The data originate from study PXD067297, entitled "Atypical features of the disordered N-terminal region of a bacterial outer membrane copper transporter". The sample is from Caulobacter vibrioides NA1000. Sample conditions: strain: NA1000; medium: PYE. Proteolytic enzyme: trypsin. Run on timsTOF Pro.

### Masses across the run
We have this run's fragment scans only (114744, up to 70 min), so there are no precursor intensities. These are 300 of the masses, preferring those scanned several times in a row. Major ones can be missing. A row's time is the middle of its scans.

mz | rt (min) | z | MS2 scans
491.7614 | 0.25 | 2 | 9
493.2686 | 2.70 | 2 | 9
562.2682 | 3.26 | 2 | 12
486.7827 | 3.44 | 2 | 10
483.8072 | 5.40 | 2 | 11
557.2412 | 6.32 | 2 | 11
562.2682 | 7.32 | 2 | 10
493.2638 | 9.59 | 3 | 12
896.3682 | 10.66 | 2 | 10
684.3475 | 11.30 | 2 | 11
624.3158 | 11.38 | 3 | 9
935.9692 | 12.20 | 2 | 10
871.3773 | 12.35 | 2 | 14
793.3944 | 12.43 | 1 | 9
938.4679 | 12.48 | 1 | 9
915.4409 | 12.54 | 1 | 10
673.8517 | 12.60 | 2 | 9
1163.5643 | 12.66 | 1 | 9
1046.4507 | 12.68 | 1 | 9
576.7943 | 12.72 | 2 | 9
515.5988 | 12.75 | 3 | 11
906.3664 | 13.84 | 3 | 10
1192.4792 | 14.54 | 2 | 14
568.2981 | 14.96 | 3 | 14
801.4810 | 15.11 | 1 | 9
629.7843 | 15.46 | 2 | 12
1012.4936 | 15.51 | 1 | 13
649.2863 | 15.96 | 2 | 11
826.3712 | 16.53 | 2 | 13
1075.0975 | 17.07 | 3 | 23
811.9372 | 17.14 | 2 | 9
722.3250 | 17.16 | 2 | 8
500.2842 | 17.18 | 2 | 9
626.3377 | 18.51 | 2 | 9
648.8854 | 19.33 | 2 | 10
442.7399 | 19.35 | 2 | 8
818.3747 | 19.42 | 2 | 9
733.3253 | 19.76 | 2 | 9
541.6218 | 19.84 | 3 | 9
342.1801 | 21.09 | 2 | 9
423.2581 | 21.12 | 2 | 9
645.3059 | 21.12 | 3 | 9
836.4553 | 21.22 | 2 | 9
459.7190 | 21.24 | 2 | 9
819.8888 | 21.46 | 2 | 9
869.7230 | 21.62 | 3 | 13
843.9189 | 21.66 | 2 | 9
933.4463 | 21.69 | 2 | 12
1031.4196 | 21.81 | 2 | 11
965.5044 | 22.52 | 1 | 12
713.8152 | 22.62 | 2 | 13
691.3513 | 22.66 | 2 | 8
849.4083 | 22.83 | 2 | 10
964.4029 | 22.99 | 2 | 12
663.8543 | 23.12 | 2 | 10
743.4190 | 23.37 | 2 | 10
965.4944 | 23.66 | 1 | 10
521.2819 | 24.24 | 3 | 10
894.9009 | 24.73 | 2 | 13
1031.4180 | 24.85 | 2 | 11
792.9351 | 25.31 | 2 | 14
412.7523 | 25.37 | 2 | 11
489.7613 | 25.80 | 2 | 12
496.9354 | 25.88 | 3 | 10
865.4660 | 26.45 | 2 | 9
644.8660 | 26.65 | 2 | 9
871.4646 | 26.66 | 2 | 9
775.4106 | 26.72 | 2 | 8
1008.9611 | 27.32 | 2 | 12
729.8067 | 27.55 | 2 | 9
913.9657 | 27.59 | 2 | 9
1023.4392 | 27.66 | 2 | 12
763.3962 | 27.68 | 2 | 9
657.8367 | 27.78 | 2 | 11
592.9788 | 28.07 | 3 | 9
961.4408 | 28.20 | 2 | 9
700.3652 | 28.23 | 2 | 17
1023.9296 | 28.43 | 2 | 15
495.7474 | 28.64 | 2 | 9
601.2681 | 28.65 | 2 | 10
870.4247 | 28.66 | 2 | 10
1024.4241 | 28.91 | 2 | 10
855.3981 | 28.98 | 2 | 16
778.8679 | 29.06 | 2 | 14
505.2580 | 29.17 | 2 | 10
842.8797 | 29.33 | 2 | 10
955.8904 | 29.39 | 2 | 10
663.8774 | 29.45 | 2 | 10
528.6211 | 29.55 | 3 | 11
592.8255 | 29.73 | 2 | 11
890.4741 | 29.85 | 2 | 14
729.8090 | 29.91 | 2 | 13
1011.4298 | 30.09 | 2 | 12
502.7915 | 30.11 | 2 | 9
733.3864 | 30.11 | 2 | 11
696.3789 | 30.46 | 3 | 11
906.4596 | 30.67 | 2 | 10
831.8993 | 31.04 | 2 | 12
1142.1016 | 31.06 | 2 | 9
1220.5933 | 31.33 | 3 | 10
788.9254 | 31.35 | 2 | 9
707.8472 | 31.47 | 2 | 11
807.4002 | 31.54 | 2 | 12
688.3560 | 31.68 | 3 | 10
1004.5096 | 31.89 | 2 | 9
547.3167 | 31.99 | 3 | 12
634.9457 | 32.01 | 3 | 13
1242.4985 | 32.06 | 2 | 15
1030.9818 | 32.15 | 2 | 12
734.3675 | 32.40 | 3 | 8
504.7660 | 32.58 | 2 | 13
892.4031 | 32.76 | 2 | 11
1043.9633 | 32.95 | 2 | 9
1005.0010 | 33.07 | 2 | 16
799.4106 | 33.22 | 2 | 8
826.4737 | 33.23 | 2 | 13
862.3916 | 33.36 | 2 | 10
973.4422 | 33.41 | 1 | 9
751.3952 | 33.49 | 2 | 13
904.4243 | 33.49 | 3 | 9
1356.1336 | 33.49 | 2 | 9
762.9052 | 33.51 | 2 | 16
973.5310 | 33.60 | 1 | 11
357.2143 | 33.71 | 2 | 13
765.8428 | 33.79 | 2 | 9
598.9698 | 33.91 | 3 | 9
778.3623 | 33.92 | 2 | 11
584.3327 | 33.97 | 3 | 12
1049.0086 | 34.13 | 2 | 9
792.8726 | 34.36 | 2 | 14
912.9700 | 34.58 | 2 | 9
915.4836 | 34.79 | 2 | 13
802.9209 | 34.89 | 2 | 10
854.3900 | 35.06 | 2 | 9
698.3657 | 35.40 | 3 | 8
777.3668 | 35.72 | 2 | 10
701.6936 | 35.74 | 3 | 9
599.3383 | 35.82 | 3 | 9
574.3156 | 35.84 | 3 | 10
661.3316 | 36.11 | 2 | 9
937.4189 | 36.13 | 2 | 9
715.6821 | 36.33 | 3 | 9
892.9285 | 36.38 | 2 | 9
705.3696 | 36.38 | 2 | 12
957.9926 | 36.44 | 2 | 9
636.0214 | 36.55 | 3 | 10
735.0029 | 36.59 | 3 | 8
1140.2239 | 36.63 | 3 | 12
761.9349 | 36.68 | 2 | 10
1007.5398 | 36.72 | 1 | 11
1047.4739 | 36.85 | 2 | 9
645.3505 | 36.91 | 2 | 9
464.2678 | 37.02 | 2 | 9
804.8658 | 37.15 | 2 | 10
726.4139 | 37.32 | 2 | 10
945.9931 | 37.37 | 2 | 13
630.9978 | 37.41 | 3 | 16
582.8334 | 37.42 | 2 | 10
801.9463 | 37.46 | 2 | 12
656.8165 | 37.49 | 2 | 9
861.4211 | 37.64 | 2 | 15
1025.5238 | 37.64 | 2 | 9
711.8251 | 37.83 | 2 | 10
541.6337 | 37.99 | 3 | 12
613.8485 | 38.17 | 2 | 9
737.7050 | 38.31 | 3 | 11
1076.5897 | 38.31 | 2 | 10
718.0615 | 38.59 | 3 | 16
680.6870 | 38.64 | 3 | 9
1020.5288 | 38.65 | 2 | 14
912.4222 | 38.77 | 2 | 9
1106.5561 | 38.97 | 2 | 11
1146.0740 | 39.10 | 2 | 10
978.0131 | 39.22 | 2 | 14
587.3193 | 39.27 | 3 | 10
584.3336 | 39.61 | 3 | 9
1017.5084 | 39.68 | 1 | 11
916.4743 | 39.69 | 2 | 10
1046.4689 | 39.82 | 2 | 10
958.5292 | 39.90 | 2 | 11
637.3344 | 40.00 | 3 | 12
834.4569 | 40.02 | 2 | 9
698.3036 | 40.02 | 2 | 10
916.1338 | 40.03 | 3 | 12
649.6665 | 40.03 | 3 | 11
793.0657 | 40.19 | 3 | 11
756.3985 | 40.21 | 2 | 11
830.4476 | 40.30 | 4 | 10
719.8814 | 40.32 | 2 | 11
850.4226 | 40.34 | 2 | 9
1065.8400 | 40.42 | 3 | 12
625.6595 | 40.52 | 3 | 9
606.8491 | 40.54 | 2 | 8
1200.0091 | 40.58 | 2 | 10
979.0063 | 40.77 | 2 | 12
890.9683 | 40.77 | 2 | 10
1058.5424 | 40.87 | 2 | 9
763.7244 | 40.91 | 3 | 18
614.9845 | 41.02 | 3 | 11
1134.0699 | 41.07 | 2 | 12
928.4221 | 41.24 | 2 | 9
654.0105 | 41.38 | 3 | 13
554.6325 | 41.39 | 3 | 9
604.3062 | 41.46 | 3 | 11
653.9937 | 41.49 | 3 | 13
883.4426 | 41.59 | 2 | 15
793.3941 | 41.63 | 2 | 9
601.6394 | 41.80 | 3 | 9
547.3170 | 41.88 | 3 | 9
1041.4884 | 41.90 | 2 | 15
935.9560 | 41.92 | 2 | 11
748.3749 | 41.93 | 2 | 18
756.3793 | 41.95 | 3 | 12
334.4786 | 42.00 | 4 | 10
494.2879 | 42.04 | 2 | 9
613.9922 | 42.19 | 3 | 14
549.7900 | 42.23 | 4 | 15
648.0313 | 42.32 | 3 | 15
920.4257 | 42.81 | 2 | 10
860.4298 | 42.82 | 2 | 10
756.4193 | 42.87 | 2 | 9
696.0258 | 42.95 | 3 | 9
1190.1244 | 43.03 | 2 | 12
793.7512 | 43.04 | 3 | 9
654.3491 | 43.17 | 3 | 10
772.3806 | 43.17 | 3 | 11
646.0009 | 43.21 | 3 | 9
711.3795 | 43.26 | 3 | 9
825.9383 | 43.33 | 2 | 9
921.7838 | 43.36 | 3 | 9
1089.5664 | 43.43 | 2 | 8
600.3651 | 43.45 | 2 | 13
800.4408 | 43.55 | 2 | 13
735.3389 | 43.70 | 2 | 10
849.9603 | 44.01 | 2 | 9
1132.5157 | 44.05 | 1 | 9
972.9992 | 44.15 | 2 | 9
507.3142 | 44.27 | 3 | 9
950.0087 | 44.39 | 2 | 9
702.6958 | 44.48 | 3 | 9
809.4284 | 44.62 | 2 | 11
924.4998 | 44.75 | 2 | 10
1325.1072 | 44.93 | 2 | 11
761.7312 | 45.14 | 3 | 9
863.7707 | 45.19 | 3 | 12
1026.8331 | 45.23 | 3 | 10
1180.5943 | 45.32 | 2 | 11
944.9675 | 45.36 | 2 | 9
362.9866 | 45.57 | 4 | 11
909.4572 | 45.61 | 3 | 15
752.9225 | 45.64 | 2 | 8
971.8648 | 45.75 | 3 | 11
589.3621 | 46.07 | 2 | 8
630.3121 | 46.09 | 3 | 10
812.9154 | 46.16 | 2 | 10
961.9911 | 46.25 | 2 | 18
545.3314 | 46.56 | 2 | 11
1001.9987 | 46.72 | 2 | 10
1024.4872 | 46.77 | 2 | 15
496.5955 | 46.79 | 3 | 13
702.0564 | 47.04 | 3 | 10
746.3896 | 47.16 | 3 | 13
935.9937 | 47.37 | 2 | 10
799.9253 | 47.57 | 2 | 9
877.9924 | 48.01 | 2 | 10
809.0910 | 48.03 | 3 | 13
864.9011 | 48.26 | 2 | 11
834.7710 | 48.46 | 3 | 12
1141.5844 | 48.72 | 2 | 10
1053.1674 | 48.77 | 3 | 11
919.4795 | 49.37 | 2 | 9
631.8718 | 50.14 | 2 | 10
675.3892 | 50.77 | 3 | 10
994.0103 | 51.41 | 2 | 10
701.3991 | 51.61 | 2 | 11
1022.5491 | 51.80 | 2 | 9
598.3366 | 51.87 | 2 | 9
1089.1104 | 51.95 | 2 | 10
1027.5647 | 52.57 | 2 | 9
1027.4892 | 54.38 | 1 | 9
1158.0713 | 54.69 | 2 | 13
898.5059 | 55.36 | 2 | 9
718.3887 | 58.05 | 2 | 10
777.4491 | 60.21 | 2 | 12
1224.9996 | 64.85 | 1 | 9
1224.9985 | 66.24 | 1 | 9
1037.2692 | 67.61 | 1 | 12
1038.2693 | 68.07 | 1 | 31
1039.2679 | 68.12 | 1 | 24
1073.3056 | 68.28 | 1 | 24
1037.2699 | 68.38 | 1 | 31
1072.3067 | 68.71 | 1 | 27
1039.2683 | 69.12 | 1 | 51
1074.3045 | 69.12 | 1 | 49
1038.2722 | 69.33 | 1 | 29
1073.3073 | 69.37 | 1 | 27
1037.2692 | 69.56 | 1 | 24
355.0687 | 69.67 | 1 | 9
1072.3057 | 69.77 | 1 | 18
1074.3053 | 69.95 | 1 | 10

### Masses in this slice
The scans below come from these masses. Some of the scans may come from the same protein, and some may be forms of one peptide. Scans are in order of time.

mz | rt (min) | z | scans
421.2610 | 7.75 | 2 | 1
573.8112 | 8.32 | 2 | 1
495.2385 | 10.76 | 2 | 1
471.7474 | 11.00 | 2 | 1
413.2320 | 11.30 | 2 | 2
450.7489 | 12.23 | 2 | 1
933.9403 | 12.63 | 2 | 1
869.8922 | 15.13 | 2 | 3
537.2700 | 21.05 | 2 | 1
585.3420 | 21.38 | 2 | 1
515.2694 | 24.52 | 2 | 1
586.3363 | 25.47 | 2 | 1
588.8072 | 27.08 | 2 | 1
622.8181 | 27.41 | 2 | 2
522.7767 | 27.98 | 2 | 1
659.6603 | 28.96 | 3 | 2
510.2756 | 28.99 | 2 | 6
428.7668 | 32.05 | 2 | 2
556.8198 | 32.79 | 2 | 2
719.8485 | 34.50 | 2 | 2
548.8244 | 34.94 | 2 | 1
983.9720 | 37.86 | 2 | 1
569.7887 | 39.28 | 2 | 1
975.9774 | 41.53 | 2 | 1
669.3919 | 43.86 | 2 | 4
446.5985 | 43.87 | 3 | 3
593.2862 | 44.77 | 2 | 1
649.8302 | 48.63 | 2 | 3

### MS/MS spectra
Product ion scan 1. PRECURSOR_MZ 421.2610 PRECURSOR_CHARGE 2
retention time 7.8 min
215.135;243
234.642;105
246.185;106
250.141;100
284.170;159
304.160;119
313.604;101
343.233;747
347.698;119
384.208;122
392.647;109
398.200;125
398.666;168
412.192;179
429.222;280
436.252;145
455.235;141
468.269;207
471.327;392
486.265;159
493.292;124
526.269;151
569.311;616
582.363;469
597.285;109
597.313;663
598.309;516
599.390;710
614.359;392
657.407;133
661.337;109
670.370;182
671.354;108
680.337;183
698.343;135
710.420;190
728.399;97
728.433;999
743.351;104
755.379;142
Likeliest peptide: LEQKPVK
How sure: 90%
Other contenders: nothing close
Annotation:
215.14,a2
246.19,y2
343.23,y3
471.33,y4
582.36,y5-NH3
599.39,y5
710.42,y6-H2O
728.43,y6

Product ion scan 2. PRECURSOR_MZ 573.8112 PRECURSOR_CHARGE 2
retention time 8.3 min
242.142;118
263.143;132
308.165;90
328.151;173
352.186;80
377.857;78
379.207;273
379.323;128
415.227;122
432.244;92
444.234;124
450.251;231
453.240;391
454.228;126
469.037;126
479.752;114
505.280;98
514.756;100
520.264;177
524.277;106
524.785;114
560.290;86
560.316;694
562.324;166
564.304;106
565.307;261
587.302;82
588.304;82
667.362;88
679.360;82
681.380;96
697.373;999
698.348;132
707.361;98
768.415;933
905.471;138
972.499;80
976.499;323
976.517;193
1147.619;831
Likeliest peptide: VAAHAHGASGIR
How sure: 99%
Other contenders: nothing close
Annotation:
379.21,b4
415.23,y4-NH3
444.23,y9-H2O++
450.25,b5
453.24,y9++
479.75,y10-H2O++
524.28,y11++
560.32,y6
587.30,b6
679.36,y7-H2O
697.37,y7
768.42,y8
905.47,y9
972.50,b11
976.50,y10

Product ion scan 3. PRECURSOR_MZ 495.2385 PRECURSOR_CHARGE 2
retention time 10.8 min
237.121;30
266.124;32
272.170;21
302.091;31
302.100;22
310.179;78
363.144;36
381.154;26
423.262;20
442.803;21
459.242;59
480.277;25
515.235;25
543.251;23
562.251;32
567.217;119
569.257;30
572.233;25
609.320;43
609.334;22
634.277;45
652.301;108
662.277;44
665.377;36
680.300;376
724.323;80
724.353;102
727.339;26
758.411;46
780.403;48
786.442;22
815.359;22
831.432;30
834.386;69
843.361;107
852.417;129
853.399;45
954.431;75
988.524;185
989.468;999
Likeliest peptide: HQDEGLYK
How sure: 99%
Other contenders: nothing close
Annotation:
266.12,b2
302.10,int(DEG)
310.18,y2
363.14,b3-H2O
381.15,b3
423.26,y3
480.28,y4
567.22,b5
609.32,y5
662.28,b6-H2O
680.30,b6
724.35,y6
834.39,y7-H2O
843.36,b7
852.42,y7
989.47,p

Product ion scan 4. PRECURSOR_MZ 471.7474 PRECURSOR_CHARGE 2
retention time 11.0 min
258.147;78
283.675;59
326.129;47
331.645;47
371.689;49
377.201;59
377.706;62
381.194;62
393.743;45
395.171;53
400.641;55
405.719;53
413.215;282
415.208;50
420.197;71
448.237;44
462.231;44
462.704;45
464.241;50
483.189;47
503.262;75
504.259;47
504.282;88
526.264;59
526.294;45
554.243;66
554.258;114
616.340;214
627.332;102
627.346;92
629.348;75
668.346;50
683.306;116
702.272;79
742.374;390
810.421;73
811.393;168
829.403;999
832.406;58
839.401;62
Likeliest peptide: ISDTLHEK
How sure: 99%
Other contenders: nothing close
Annotation:
258.15,y2-H2O
371.69,y6++
413.22,y3
415.21,y7++
526.29,y4
627.35,y5
742.37,y6
811.39,y7-H2O
829.40,y7

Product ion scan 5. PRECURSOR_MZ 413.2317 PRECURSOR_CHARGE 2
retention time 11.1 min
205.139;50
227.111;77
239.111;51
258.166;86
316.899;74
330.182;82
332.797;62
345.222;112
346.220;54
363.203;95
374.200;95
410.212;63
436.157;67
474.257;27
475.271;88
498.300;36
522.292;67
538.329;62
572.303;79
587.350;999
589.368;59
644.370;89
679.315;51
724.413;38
Likeliest peptide: THLAVER
How sure: 75%
Other contenders: something else 25%
Annotation:
239.11,b2
587.35,y5
724.41,y6

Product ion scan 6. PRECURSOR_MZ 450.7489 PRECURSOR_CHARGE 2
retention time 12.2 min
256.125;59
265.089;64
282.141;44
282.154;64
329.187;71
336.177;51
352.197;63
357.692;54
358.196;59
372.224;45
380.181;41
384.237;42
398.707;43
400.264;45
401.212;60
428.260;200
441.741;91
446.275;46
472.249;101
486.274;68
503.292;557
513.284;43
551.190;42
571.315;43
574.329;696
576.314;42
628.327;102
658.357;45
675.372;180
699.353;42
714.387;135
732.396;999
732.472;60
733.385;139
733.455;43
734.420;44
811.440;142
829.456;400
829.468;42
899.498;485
Likeliest peptide: APGTAGGTLR
How sure: 99%
Other contenders: nothing close
Annotation:
329.19,y7-H2O++
357.69,y8-H2O++
358.20,y8-NH3++
372.22,y3-NH3
428.26,y4-H2O
441.74,p-H2O++
446.28,y4
486.27,y5-NH3
503.29,y5
574.33,y6
658.36,y7-NH3
675.37,y7
714.39,y8-H2O
732.40,y8
811.44,y9-H2O
829.46,y9

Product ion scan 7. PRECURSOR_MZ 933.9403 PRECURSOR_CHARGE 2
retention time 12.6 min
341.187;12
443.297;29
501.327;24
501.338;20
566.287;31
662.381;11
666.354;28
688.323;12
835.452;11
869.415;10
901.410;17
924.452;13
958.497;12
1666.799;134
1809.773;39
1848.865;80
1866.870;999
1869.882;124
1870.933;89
Likeliest peptide: EAPAPEGEEGAEGEAPAKK
How sure: 60%
Other contenders: something else 40%
Annotation:
443.30,y4
869.42,y18++
1666.80,y17
1866.87,p

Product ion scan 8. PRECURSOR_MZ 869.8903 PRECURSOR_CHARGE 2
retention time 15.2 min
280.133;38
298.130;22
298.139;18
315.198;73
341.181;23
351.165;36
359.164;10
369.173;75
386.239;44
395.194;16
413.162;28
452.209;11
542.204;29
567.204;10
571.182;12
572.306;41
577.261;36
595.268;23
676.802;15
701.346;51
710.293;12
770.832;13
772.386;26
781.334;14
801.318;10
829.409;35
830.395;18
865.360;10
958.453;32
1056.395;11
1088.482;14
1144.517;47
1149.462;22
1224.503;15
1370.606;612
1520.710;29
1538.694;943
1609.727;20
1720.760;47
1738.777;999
Likeliest peptide: EAPAPEGEEGAEGEAPAK
How sure: 99%
Other contenders: nothing close
Annotation:
280.13,b3-H2O
298.14,b3
315.20,y3
341.18,a4
351.17,b4-H2O
369.17,b4
386.24,y4
395.19,int(PAPE)
572.31,y6
577.26,b6-H2O
595.27,b6
676.80,y14-H2O++
701.35,y7
772.39,y8
781.33,b8
829.41,y9
958.45,y10
1144.52,y12
1149.46,b12-H2O
1224.50,b13
1370.61,y14
1520.71,y16-H2O
1538.69,y16
1609.73,y17
1738.78,p

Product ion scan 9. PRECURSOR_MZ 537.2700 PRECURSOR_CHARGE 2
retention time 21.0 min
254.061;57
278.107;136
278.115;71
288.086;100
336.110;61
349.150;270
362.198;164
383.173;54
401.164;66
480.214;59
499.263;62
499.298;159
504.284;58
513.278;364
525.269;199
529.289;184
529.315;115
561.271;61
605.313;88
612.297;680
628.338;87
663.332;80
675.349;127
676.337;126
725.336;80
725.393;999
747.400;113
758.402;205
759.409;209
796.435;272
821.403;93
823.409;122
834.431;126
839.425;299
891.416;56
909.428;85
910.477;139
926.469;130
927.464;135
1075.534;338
Likeliest peptide: FSNLSYAGSK
How sure: 90%
Other contenders: nothing close
Annotation:
349.15,b3
362.20,y4
525.27,y5
612.30,y6
725.39,y7
821.40,y8-H2O
839.43,y8
909.43,b9-H2O
926.47,y9

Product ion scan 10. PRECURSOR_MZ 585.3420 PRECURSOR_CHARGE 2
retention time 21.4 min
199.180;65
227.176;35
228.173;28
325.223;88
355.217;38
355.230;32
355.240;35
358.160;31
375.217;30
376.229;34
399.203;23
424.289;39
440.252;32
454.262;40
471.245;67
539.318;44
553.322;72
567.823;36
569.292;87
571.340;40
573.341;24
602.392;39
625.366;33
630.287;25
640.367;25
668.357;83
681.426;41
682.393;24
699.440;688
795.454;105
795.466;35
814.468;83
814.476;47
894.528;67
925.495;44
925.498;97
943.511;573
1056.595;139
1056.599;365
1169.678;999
Likeliest peptide: LLEDPKVVEK
How sure: 99%
Other contenders: nothing close
Annotation:
199.18,a2
227.18,b2
228.17,int(KV)
325.22,int(PKV)
358.16,int(LED)
440.25,int(DPKV)
471.25,b4
602.39,y5
681.43,y6-H2O
699.44,y6
795.47,b7
814.47,y7
894.53,b8
925.50,y8-H2O
943.51,y8
1056.60,y9
1169.68,p

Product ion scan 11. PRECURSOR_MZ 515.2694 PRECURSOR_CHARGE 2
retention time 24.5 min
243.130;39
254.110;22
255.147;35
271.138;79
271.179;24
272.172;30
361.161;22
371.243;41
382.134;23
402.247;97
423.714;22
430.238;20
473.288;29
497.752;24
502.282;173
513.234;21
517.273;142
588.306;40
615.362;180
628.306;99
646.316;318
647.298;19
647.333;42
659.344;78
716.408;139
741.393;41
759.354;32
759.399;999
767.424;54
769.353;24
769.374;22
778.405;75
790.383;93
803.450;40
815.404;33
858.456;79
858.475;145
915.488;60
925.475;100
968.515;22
Likeliest peptide: NGVLEDNLR
How sure: 99%
Other contenders: nothing close
Annotation:
271.14,b3
271.18,y2-NH3
402.25,y3
517.27,y4
646.32,y5
741.39,y6-H2O
759.40,y6
858.48,y7
915.49,y8

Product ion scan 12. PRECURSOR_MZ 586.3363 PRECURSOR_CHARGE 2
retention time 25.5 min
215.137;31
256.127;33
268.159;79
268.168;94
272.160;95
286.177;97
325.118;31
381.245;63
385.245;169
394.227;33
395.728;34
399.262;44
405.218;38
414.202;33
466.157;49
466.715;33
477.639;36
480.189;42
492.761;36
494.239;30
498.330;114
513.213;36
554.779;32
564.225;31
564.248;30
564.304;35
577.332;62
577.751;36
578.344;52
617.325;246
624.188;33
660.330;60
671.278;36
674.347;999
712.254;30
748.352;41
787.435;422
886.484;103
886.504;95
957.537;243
Likeliest peptide: LTAVLGPTNTGK
How sure: 90%
Other contenders: nothing close
Annotation:
215.14,b2
268.17,b3-H2O
272.16,int(TAV)
286.18,b3
385.25,b4
414.20,int(PTNT)
498.33,b5
577.33,p-H2O++
617.33,y6
674.35,y7
787.44,y8
886.50,y9
957.54,y10

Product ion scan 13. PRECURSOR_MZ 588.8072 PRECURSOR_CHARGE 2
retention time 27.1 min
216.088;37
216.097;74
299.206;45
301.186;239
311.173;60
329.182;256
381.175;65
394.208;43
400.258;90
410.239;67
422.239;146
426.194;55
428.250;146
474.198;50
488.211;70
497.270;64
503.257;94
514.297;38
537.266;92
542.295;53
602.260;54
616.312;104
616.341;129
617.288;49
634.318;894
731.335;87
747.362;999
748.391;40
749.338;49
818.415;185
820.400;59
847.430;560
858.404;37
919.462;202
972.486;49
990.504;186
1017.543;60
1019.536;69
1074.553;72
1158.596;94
Likeliest peptide: SVATAMIQAER
How sure: 90%
Other contenders: nothing close
Annotation:
503.26,y4
616.34,y5
818.42,y7
919.46,y8
972.49,y9-H2O
990.50,y9
Probably co-isolated: TGGLVNPDFQK/2 at m/z 588.31, with b3 216.10, b4 329.18, y3 422.24, b5 428.25, y4 537.27, b6 542.30, y5 634.32, y7 847.43, y10 1074.55

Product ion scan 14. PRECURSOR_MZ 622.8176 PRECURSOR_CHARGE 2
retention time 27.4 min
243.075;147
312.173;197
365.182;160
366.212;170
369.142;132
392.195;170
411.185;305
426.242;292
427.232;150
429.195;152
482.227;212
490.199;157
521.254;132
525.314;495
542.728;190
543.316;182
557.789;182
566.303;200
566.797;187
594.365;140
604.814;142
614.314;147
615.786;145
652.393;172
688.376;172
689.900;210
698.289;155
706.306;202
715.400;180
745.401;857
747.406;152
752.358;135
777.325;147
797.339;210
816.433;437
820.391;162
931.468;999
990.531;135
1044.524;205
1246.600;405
Likeliest peptide: EAIDAGYVPGPR
How sure: 99%
Other contenders: nothing close
Annotation:
312.17,y3-NH3
411.19,b4-H2O
426.24,y4
429.20,b4
482.23,b5-H2O
525.31,y5
614.31,p-NH3++
688.38,y6
745.40,y7
816.43,y8
931.47,y9

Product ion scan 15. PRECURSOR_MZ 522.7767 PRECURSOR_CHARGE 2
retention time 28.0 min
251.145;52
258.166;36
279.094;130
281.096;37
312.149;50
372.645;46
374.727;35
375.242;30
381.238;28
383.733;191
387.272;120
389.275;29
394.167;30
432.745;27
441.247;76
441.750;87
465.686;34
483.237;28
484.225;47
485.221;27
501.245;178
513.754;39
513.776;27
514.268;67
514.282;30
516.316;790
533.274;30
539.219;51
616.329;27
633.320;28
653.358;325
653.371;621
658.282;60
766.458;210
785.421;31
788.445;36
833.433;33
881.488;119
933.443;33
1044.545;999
Likeliest peptide: YDLHEIVR
How sure: 99%
Other contenders: nothing close
Annotation:
279.09,b2
374.73,y6-H2O++
383.73,y6++
387.27,y3
441.25,y7++
513.78,p-H2O++
514.27,p-NH3++
514.28,p-H2O++ isotope
516.32,y4
653.37,y5
658.28,b5
766.46,y6
881.49,y7
1044.55,p

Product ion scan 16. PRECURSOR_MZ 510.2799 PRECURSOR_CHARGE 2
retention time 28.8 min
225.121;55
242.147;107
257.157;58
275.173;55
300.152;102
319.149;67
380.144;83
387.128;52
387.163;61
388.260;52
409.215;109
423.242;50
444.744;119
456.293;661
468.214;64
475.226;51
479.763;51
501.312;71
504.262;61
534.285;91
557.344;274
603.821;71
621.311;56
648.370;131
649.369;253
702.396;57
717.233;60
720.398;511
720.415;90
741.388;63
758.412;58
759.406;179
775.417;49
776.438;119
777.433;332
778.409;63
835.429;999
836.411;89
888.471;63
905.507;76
Likeliest peptide: ALDYTPAIR
How sure: 99%
Other contenders: nothing close
Annotation:
300.15,b3
380.14,int(DYT)
409.22,y7-H2O++
456.29,y4
557.34,y5
702.40,y6-H2O
720.40,y6
835.43,y7

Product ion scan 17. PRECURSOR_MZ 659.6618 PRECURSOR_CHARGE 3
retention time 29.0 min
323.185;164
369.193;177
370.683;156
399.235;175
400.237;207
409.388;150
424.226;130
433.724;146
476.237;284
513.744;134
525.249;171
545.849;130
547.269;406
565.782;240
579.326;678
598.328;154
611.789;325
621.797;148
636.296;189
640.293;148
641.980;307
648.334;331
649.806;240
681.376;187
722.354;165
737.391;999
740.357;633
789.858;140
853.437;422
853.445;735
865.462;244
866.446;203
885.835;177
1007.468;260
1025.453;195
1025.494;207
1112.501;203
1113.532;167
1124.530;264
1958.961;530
Likeliest peptide: ELRPEDLN[Deamidated]GSQGTYQLR
How sure: 85%
Other contenders: something else 15%
Annotation:
370.68,b6++
399.24,b3
424.23,y7-H2O++
579.33,y4
611.79,b11-H2O++
640.29,b12-H2O++
722.35,b6-H2O
737.39,y6
740.36,b6
789.86,y14++
853.45,b7
865.46,y7
1007.47,b9-H2O
1025.49,b9
1112.50,b10
1124.53,y10

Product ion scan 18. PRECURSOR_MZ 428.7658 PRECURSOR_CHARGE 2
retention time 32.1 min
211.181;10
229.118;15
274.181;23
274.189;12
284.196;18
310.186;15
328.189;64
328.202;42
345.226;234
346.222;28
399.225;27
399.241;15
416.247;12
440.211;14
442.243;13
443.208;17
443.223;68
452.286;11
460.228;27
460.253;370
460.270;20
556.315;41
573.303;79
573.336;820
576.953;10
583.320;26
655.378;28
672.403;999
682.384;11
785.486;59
Likeliest peptide: ALVLDAVR
How sure: 99%
Other contenders: nothing close
Annotation:
229.12,int(LD)
274.19,y2
284.20,b3
328.19,y6-NH3++
328.20,y3-NH3
345.23,y3
399.23,int(VLDA)
442.24,y4-H2O
443.22,y4-NH3
460.25,y4
556.32,y5-NH3
573.34,y5
655.38,y6-NH3
672.40,y6
785.49,y7

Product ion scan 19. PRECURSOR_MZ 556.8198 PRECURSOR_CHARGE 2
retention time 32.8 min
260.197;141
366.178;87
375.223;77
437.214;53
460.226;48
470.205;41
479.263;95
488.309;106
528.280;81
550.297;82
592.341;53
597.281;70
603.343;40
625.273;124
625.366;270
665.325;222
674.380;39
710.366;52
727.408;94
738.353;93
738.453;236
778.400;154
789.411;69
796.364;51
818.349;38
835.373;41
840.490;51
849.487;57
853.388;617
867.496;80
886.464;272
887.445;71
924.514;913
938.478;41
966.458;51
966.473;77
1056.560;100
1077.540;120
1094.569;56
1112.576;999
Likeliest peptide: LLPDAEIVSR
How sure: 90%
Other contenders: nothing close
Annotation:
603.34,y5
674.38,y6
789.41,y7
886.46,y8
Probably co-isolated: GMGELHLDIK/2 at m/z 556.79, with y2 260.20, y3 375.22, y4 488.31, b6 625.27, y5 625.37, y6 738.45, b8 853.39, y7 867.50, y8 924.51, b9 966.47

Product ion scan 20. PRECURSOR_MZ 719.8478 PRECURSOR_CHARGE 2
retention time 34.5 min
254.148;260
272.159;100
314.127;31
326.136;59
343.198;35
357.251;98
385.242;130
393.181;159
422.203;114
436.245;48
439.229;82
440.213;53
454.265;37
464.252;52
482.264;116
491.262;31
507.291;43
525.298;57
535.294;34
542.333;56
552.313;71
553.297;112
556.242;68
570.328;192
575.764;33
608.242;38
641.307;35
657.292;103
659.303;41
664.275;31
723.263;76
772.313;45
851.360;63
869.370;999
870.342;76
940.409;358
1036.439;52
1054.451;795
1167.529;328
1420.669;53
Likeliest peptide: GTLLNAPDTYMDK
How sure: 99%
Other contenders: nothing close
Annotation:
254.15,b3-H2O
272.16,b3
357.25,a4
385.24,b4
393.18,y3
482.26,b5-NH3
542.33,a6
552.31,b6-H2O
553.30,b6-NH3
556.24,y4
570.33,b6
575.76,y10-NH3++
657.29,y5
723.26,int(PDTYMD)
772.31,y6
851.36,y7-H2O
869.37,y7
940.41,y8
1036.44,y9-H2O
1054.45,y9
1167.53,y10

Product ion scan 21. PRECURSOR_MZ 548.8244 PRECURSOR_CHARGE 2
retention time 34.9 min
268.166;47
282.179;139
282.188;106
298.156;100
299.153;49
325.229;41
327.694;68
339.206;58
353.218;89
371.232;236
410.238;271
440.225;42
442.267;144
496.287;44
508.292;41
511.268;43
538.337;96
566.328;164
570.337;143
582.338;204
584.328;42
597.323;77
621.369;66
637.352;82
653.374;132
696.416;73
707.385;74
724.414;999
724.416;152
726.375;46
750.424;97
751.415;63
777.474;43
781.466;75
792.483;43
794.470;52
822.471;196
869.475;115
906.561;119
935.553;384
Likeliest peptide: LLGELGPAAVR as its M+1 isotope
How sure: 50%
Other contenders: something else 50%
Annotation:
496.29,y5-NH3
570.34,y6
822.47,b9
869.48,y9

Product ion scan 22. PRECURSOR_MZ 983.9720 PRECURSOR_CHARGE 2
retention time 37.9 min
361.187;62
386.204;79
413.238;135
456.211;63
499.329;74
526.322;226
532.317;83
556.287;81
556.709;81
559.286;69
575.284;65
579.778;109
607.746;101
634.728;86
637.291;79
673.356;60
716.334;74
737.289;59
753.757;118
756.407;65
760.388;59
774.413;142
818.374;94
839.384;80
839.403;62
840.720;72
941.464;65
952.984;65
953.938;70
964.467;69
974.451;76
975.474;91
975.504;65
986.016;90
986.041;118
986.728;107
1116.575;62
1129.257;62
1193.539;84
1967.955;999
Likeliest peptide: VVDVLM[Oxidation]TPAGETTFEGER
How sure: 90%
Other contenders: nothing close
Annotation:
413.24,b4
526.32,b5
637.29,y5
673.36,b6
839.38,y7
1193.54,y11

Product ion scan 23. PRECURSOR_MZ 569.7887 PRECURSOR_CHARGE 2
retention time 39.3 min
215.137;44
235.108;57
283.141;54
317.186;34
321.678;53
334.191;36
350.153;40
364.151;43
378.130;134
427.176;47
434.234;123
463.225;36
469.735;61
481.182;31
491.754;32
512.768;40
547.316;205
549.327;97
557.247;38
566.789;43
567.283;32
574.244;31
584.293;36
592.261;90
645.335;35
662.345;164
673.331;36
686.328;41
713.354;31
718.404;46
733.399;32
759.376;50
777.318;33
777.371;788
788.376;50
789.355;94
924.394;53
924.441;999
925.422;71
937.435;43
Likeliest peptide: TLFDDLTTGR
How sure: 99%
Other contenders: nothing close
Annotation:
215.14,b2
378.13,int(FDD)
434.23,y4
547.32,y5
574.24,b5-H2O
592.26,b5
662.35,y6
777.37,y7
788.38,b7-H2O
924.44,y8

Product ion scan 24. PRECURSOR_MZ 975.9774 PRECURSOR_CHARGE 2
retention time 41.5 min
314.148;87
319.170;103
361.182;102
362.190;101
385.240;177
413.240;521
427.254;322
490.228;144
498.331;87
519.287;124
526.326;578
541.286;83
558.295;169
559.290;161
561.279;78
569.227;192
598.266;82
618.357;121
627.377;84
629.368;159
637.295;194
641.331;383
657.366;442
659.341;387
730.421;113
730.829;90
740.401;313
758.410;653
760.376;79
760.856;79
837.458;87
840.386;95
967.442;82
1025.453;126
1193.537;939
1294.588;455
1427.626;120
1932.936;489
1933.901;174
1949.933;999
Compared with scan 22, the neutral mass is about 15.99 Da lighter. Shared peaks include that scan's b4, b5, y5 and y11. Moved by the same mass: that scan's b6 to 657.37.
Likeliest peptide: VVDVLMTPAGETTFEGER
How sure: 90%
Other contenders: nothing close
Annotation:
361.18,y3
413.24,b4
427.25,int(VDVL)
490.23,y4
498.33,a5
526.33,b5
629.37,a6
637.30,y5
657.37,b6
730.42,a7
740.40,b7-H2O
758.41,b7
760.86,y14-H2O++
837.46,b8-H2O
1025.45,y9
1193.54,y11
1294.59,y12

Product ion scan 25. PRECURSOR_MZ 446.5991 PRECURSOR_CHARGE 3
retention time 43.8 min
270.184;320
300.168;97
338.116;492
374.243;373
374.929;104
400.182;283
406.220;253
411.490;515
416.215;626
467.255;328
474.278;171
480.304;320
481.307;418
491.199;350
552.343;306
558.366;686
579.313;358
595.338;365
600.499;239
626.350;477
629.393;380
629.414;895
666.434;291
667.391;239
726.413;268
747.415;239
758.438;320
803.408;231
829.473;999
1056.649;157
Likeliest peptide: GGAPLLAEAAIGAVK
How sure: 90%
Other contenders: nothing close
Annotation:
374.24,y4
558.37,y6
629.39,y7
758.44,y8
829.47,y9

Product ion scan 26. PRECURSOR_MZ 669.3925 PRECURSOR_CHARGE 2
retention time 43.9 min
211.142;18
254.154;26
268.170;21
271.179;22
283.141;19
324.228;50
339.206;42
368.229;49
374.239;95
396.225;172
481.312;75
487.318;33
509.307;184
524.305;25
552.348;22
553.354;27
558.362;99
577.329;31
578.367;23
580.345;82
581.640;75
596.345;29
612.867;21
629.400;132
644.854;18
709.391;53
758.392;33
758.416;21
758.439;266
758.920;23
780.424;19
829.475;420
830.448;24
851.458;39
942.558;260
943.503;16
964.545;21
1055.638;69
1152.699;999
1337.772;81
The same neutral mass as scan 25, in a different charge state and at about the same time. The peaks in common include scan 25's y4, y6, y7, y8 and y9.
Likeliest peptide: GGAPLLAEAAIGAVK
How sure: 99%
Other contenders: nothing close
Annotation:
211.14,int(PL)
283.14,b4
324.23,int(PLL)
368.23,a5
374.24,y4
396.23,b5
481.31,a6
487.32,y5
509.31,b6
524.31,int(PLLAE)
552.35,a7
558.36,y6
580.35,b7
629.40,y7
709.39,b8
758.44,y8
780.42,b9
829.48,y9
851.46,b10
942.56,y10
964.55,b11
1055.64,y11
1152.70,y12
1337.77,p

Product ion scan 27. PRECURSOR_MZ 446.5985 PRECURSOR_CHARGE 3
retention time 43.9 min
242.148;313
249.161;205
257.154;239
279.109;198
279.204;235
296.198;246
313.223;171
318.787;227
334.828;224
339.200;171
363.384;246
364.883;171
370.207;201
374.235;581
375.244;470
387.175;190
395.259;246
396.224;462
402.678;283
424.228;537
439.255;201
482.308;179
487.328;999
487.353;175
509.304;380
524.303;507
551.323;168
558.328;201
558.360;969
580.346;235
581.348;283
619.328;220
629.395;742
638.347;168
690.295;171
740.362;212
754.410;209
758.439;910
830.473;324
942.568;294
The same precursor as scan 25 and at about the same time. Recurring here: scan 25's y4, y6, y7 and y8.
Likeliest peptide: GGAPLLAEAAIGAVK
How sure: 99%
Other contenders: nothing close
Annotation:
242.15,int(AIG)
339.20,int(GAPL)
374.24,y4
396.22,b5
487.33,y5
509.30,b6
524.30,int(PLLAE)
558.36,y6
580.35,b7
629.40,y7
758.44,y8
942.57,y10

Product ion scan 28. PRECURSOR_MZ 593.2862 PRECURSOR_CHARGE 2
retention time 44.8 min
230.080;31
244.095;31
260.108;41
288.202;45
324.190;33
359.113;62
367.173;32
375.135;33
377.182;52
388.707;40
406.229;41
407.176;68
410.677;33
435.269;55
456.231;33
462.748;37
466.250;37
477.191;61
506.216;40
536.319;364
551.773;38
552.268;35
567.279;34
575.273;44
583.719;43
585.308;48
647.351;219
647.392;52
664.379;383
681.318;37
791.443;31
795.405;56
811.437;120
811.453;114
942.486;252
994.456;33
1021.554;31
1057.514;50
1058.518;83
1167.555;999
Likeliest peptide: QDMFQTFLR
How sure: 99%
Other contenders: nothing close
Annotation:
244.10,b2
288.20,y2
375.14,b3
377.18,int(FQT)
406.23,y6++
407.18,int(MFQ)
435.27,y3
462.75,y7-H2O++
536.32,y4
647.35,y5-NH3
664.38,y5
811.45,y6
942.49,y7
1057.51,y8

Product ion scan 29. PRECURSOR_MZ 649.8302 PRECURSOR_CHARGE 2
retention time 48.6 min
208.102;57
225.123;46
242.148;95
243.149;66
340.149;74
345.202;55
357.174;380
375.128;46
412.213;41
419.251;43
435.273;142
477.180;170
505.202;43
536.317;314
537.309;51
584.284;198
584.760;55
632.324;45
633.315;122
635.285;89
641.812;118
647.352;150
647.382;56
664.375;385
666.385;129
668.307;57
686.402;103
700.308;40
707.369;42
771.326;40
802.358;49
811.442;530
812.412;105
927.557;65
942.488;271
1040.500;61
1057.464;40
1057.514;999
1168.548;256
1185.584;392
Against scan 28, this peptide measures about 113.09 Da heavier. The peaks in common include scan 28's y3, y4, y5, y6, y7 and y8. Shifted by that mass: scan 28's b2 to 357.17 (b3 here).
Likeliest peptide: LQDMFQTFLR
How sure: 99%
Other contenders: nothing close
Annotation:
225.12,b2-NH3
242.15,b2
340.15,b3-NH3
357.17,b3
435.27,y3
536.32,y4
584.28,y9-H2O++
635.29,b5
647.35,y5-NH3
664.38,y5
811.44,y6
942.49,y7
1040.50,y8-NH3
1057.51,y8
1168.55,y9-NH3
1185.58,y9

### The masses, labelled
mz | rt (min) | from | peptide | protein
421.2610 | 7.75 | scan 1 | LEQKPVK | ATP-dependent DNA helicase (A0A0H3C6D8)
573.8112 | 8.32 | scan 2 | VAAHAHGASGIR | L-lysine/L-arginine carboxypeptidase (A0A0H3CAM5)
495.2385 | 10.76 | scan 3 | HQDEGLYK | cpaH
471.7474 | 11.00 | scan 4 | ISDTLHEK | ATP-dependent DNA helicase (A0A0H3C6D8)
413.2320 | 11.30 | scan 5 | THLAVER (uncertain) | ATP-dependent DNA helicase (A0A0H3C6D8), if the peptide is right
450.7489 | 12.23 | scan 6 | APGTAGGTLR | cpaH
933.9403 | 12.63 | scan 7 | EAPAPEGEEGAEGEAPAKK (uncertain) | fliL, if the peptide is right
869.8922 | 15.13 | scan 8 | EAPAPEGEEGAEGEAPAK | fliL
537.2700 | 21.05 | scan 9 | FSNLSYAGSK | ATP-dependent DNA helicase (A0A0H3C6D8)
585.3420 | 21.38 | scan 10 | LLEDPKVVEK | cpaH
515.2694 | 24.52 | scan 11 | NGVLEDNLR | L-lysine/L-arginine carboxypeptidase (A0A0H3CAM5)
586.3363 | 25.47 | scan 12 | LTAVLGPTNTGK | ATP-dependent DNA helicase (A0A0H3C6D8)
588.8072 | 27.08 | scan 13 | SVATAMIQAER | cpaH
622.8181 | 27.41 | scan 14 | EAIDAGYVPGPR | L-lysine/L-arginine carboxypeptidase (A0A0H3CAM5)
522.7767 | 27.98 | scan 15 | YDLHEIVR | glpX
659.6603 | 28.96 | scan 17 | ELRPEDLN[Deamidated]GSQGTYQLR | fliL
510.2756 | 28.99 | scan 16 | ALDYTPAIR | ATP-dependent DNA helicase (A0A0H3C6D8)
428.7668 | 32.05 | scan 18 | ALVLDAVR | glpX
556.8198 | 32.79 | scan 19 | LLPDAEIVSR | ATP-dependent DNA helicase (A0A0H3C6D8)
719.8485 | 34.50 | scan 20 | GTLLNAPDTYMDK | glpX
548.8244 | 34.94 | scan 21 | LLGELGPAAVR as its M+1 isotope (only a guess) | ATP-dependent DNA helicase (A0A0H3C6D8), if the peptide is right
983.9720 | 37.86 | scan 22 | VVDVLM[Oxidation]TPAGETTFEGER | hydroxymethylpyrimidine kinase (A0A0H3CC24)
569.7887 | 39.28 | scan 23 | TLFDDLTTGR | ATP-dependent DNA helicase (A0A0H3C6D8)
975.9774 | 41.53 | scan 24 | VVDVLMTPAGETTFEGER | hydroxymethylpyrimidine kinase (A0A0H3CC24)
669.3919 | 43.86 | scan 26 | GGAPLLAEAAIGAVK | hydroxymethylpyrimidine kinase (A0A0H3CC24)
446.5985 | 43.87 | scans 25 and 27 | GGAPLLAEAAIGAVK | hydroxymethylpyrimidine kinase (A0A0H3CC24)
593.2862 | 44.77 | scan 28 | QDMFQTFLR | fliL
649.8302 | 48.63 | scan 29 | LQDMFQTFLR | fliL

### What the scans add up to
- Scans 1, 4, 9, 12, 16, 19 and 23: 7 peptides of ATP-dependent DNA helicase (CCNA_00694, A0A0H3C6D8). These scans cover residues 13-24, 142-151, 154-163, 391-400, 462-469, 782-790 and 807-813 of its 855 residues. Scans 5 and 21 may belong here too.
- Scans 2, 11 and 14: 3 peptides of L-lysine/L-arginine carboxypeptidase (CCNA_02754, A0A0H3CAM5). These scans cover residues 149-160, 252-263 and 311-319 of its 432 residues.
- Scans 3, 6, 10 and 13: 4 peptides of TadC-related pilus assembly protein CpaH (cpaH, A0A0H3CC31). These scans cover residues 100-117, 128-137 and 288-298 of its 362 residues.
- Scans 8, 17, 28 and 29: 4 peptides of Flagellar FliL protein (fliL, B8GXB6). These scans cover residues 8-25 and 152-178 of its 205 residues. Scan 7 may belong here too.
- Scans 15, 18 and 20: 3 peptides of Fructose-1,6-bisphosphatase (glpX, A0A0H3C840). These scans cover residues 9-16, 115-127 and 261-268 of its 317 residues.
- Scans 22, 24, 25, 26 and 27: 2 peptides of hydroxymethylpyrimidine kinase (CCNA_03331, A0A0H3CC24). These scans cover residues 115-129 and 187-204 of its 267 residues.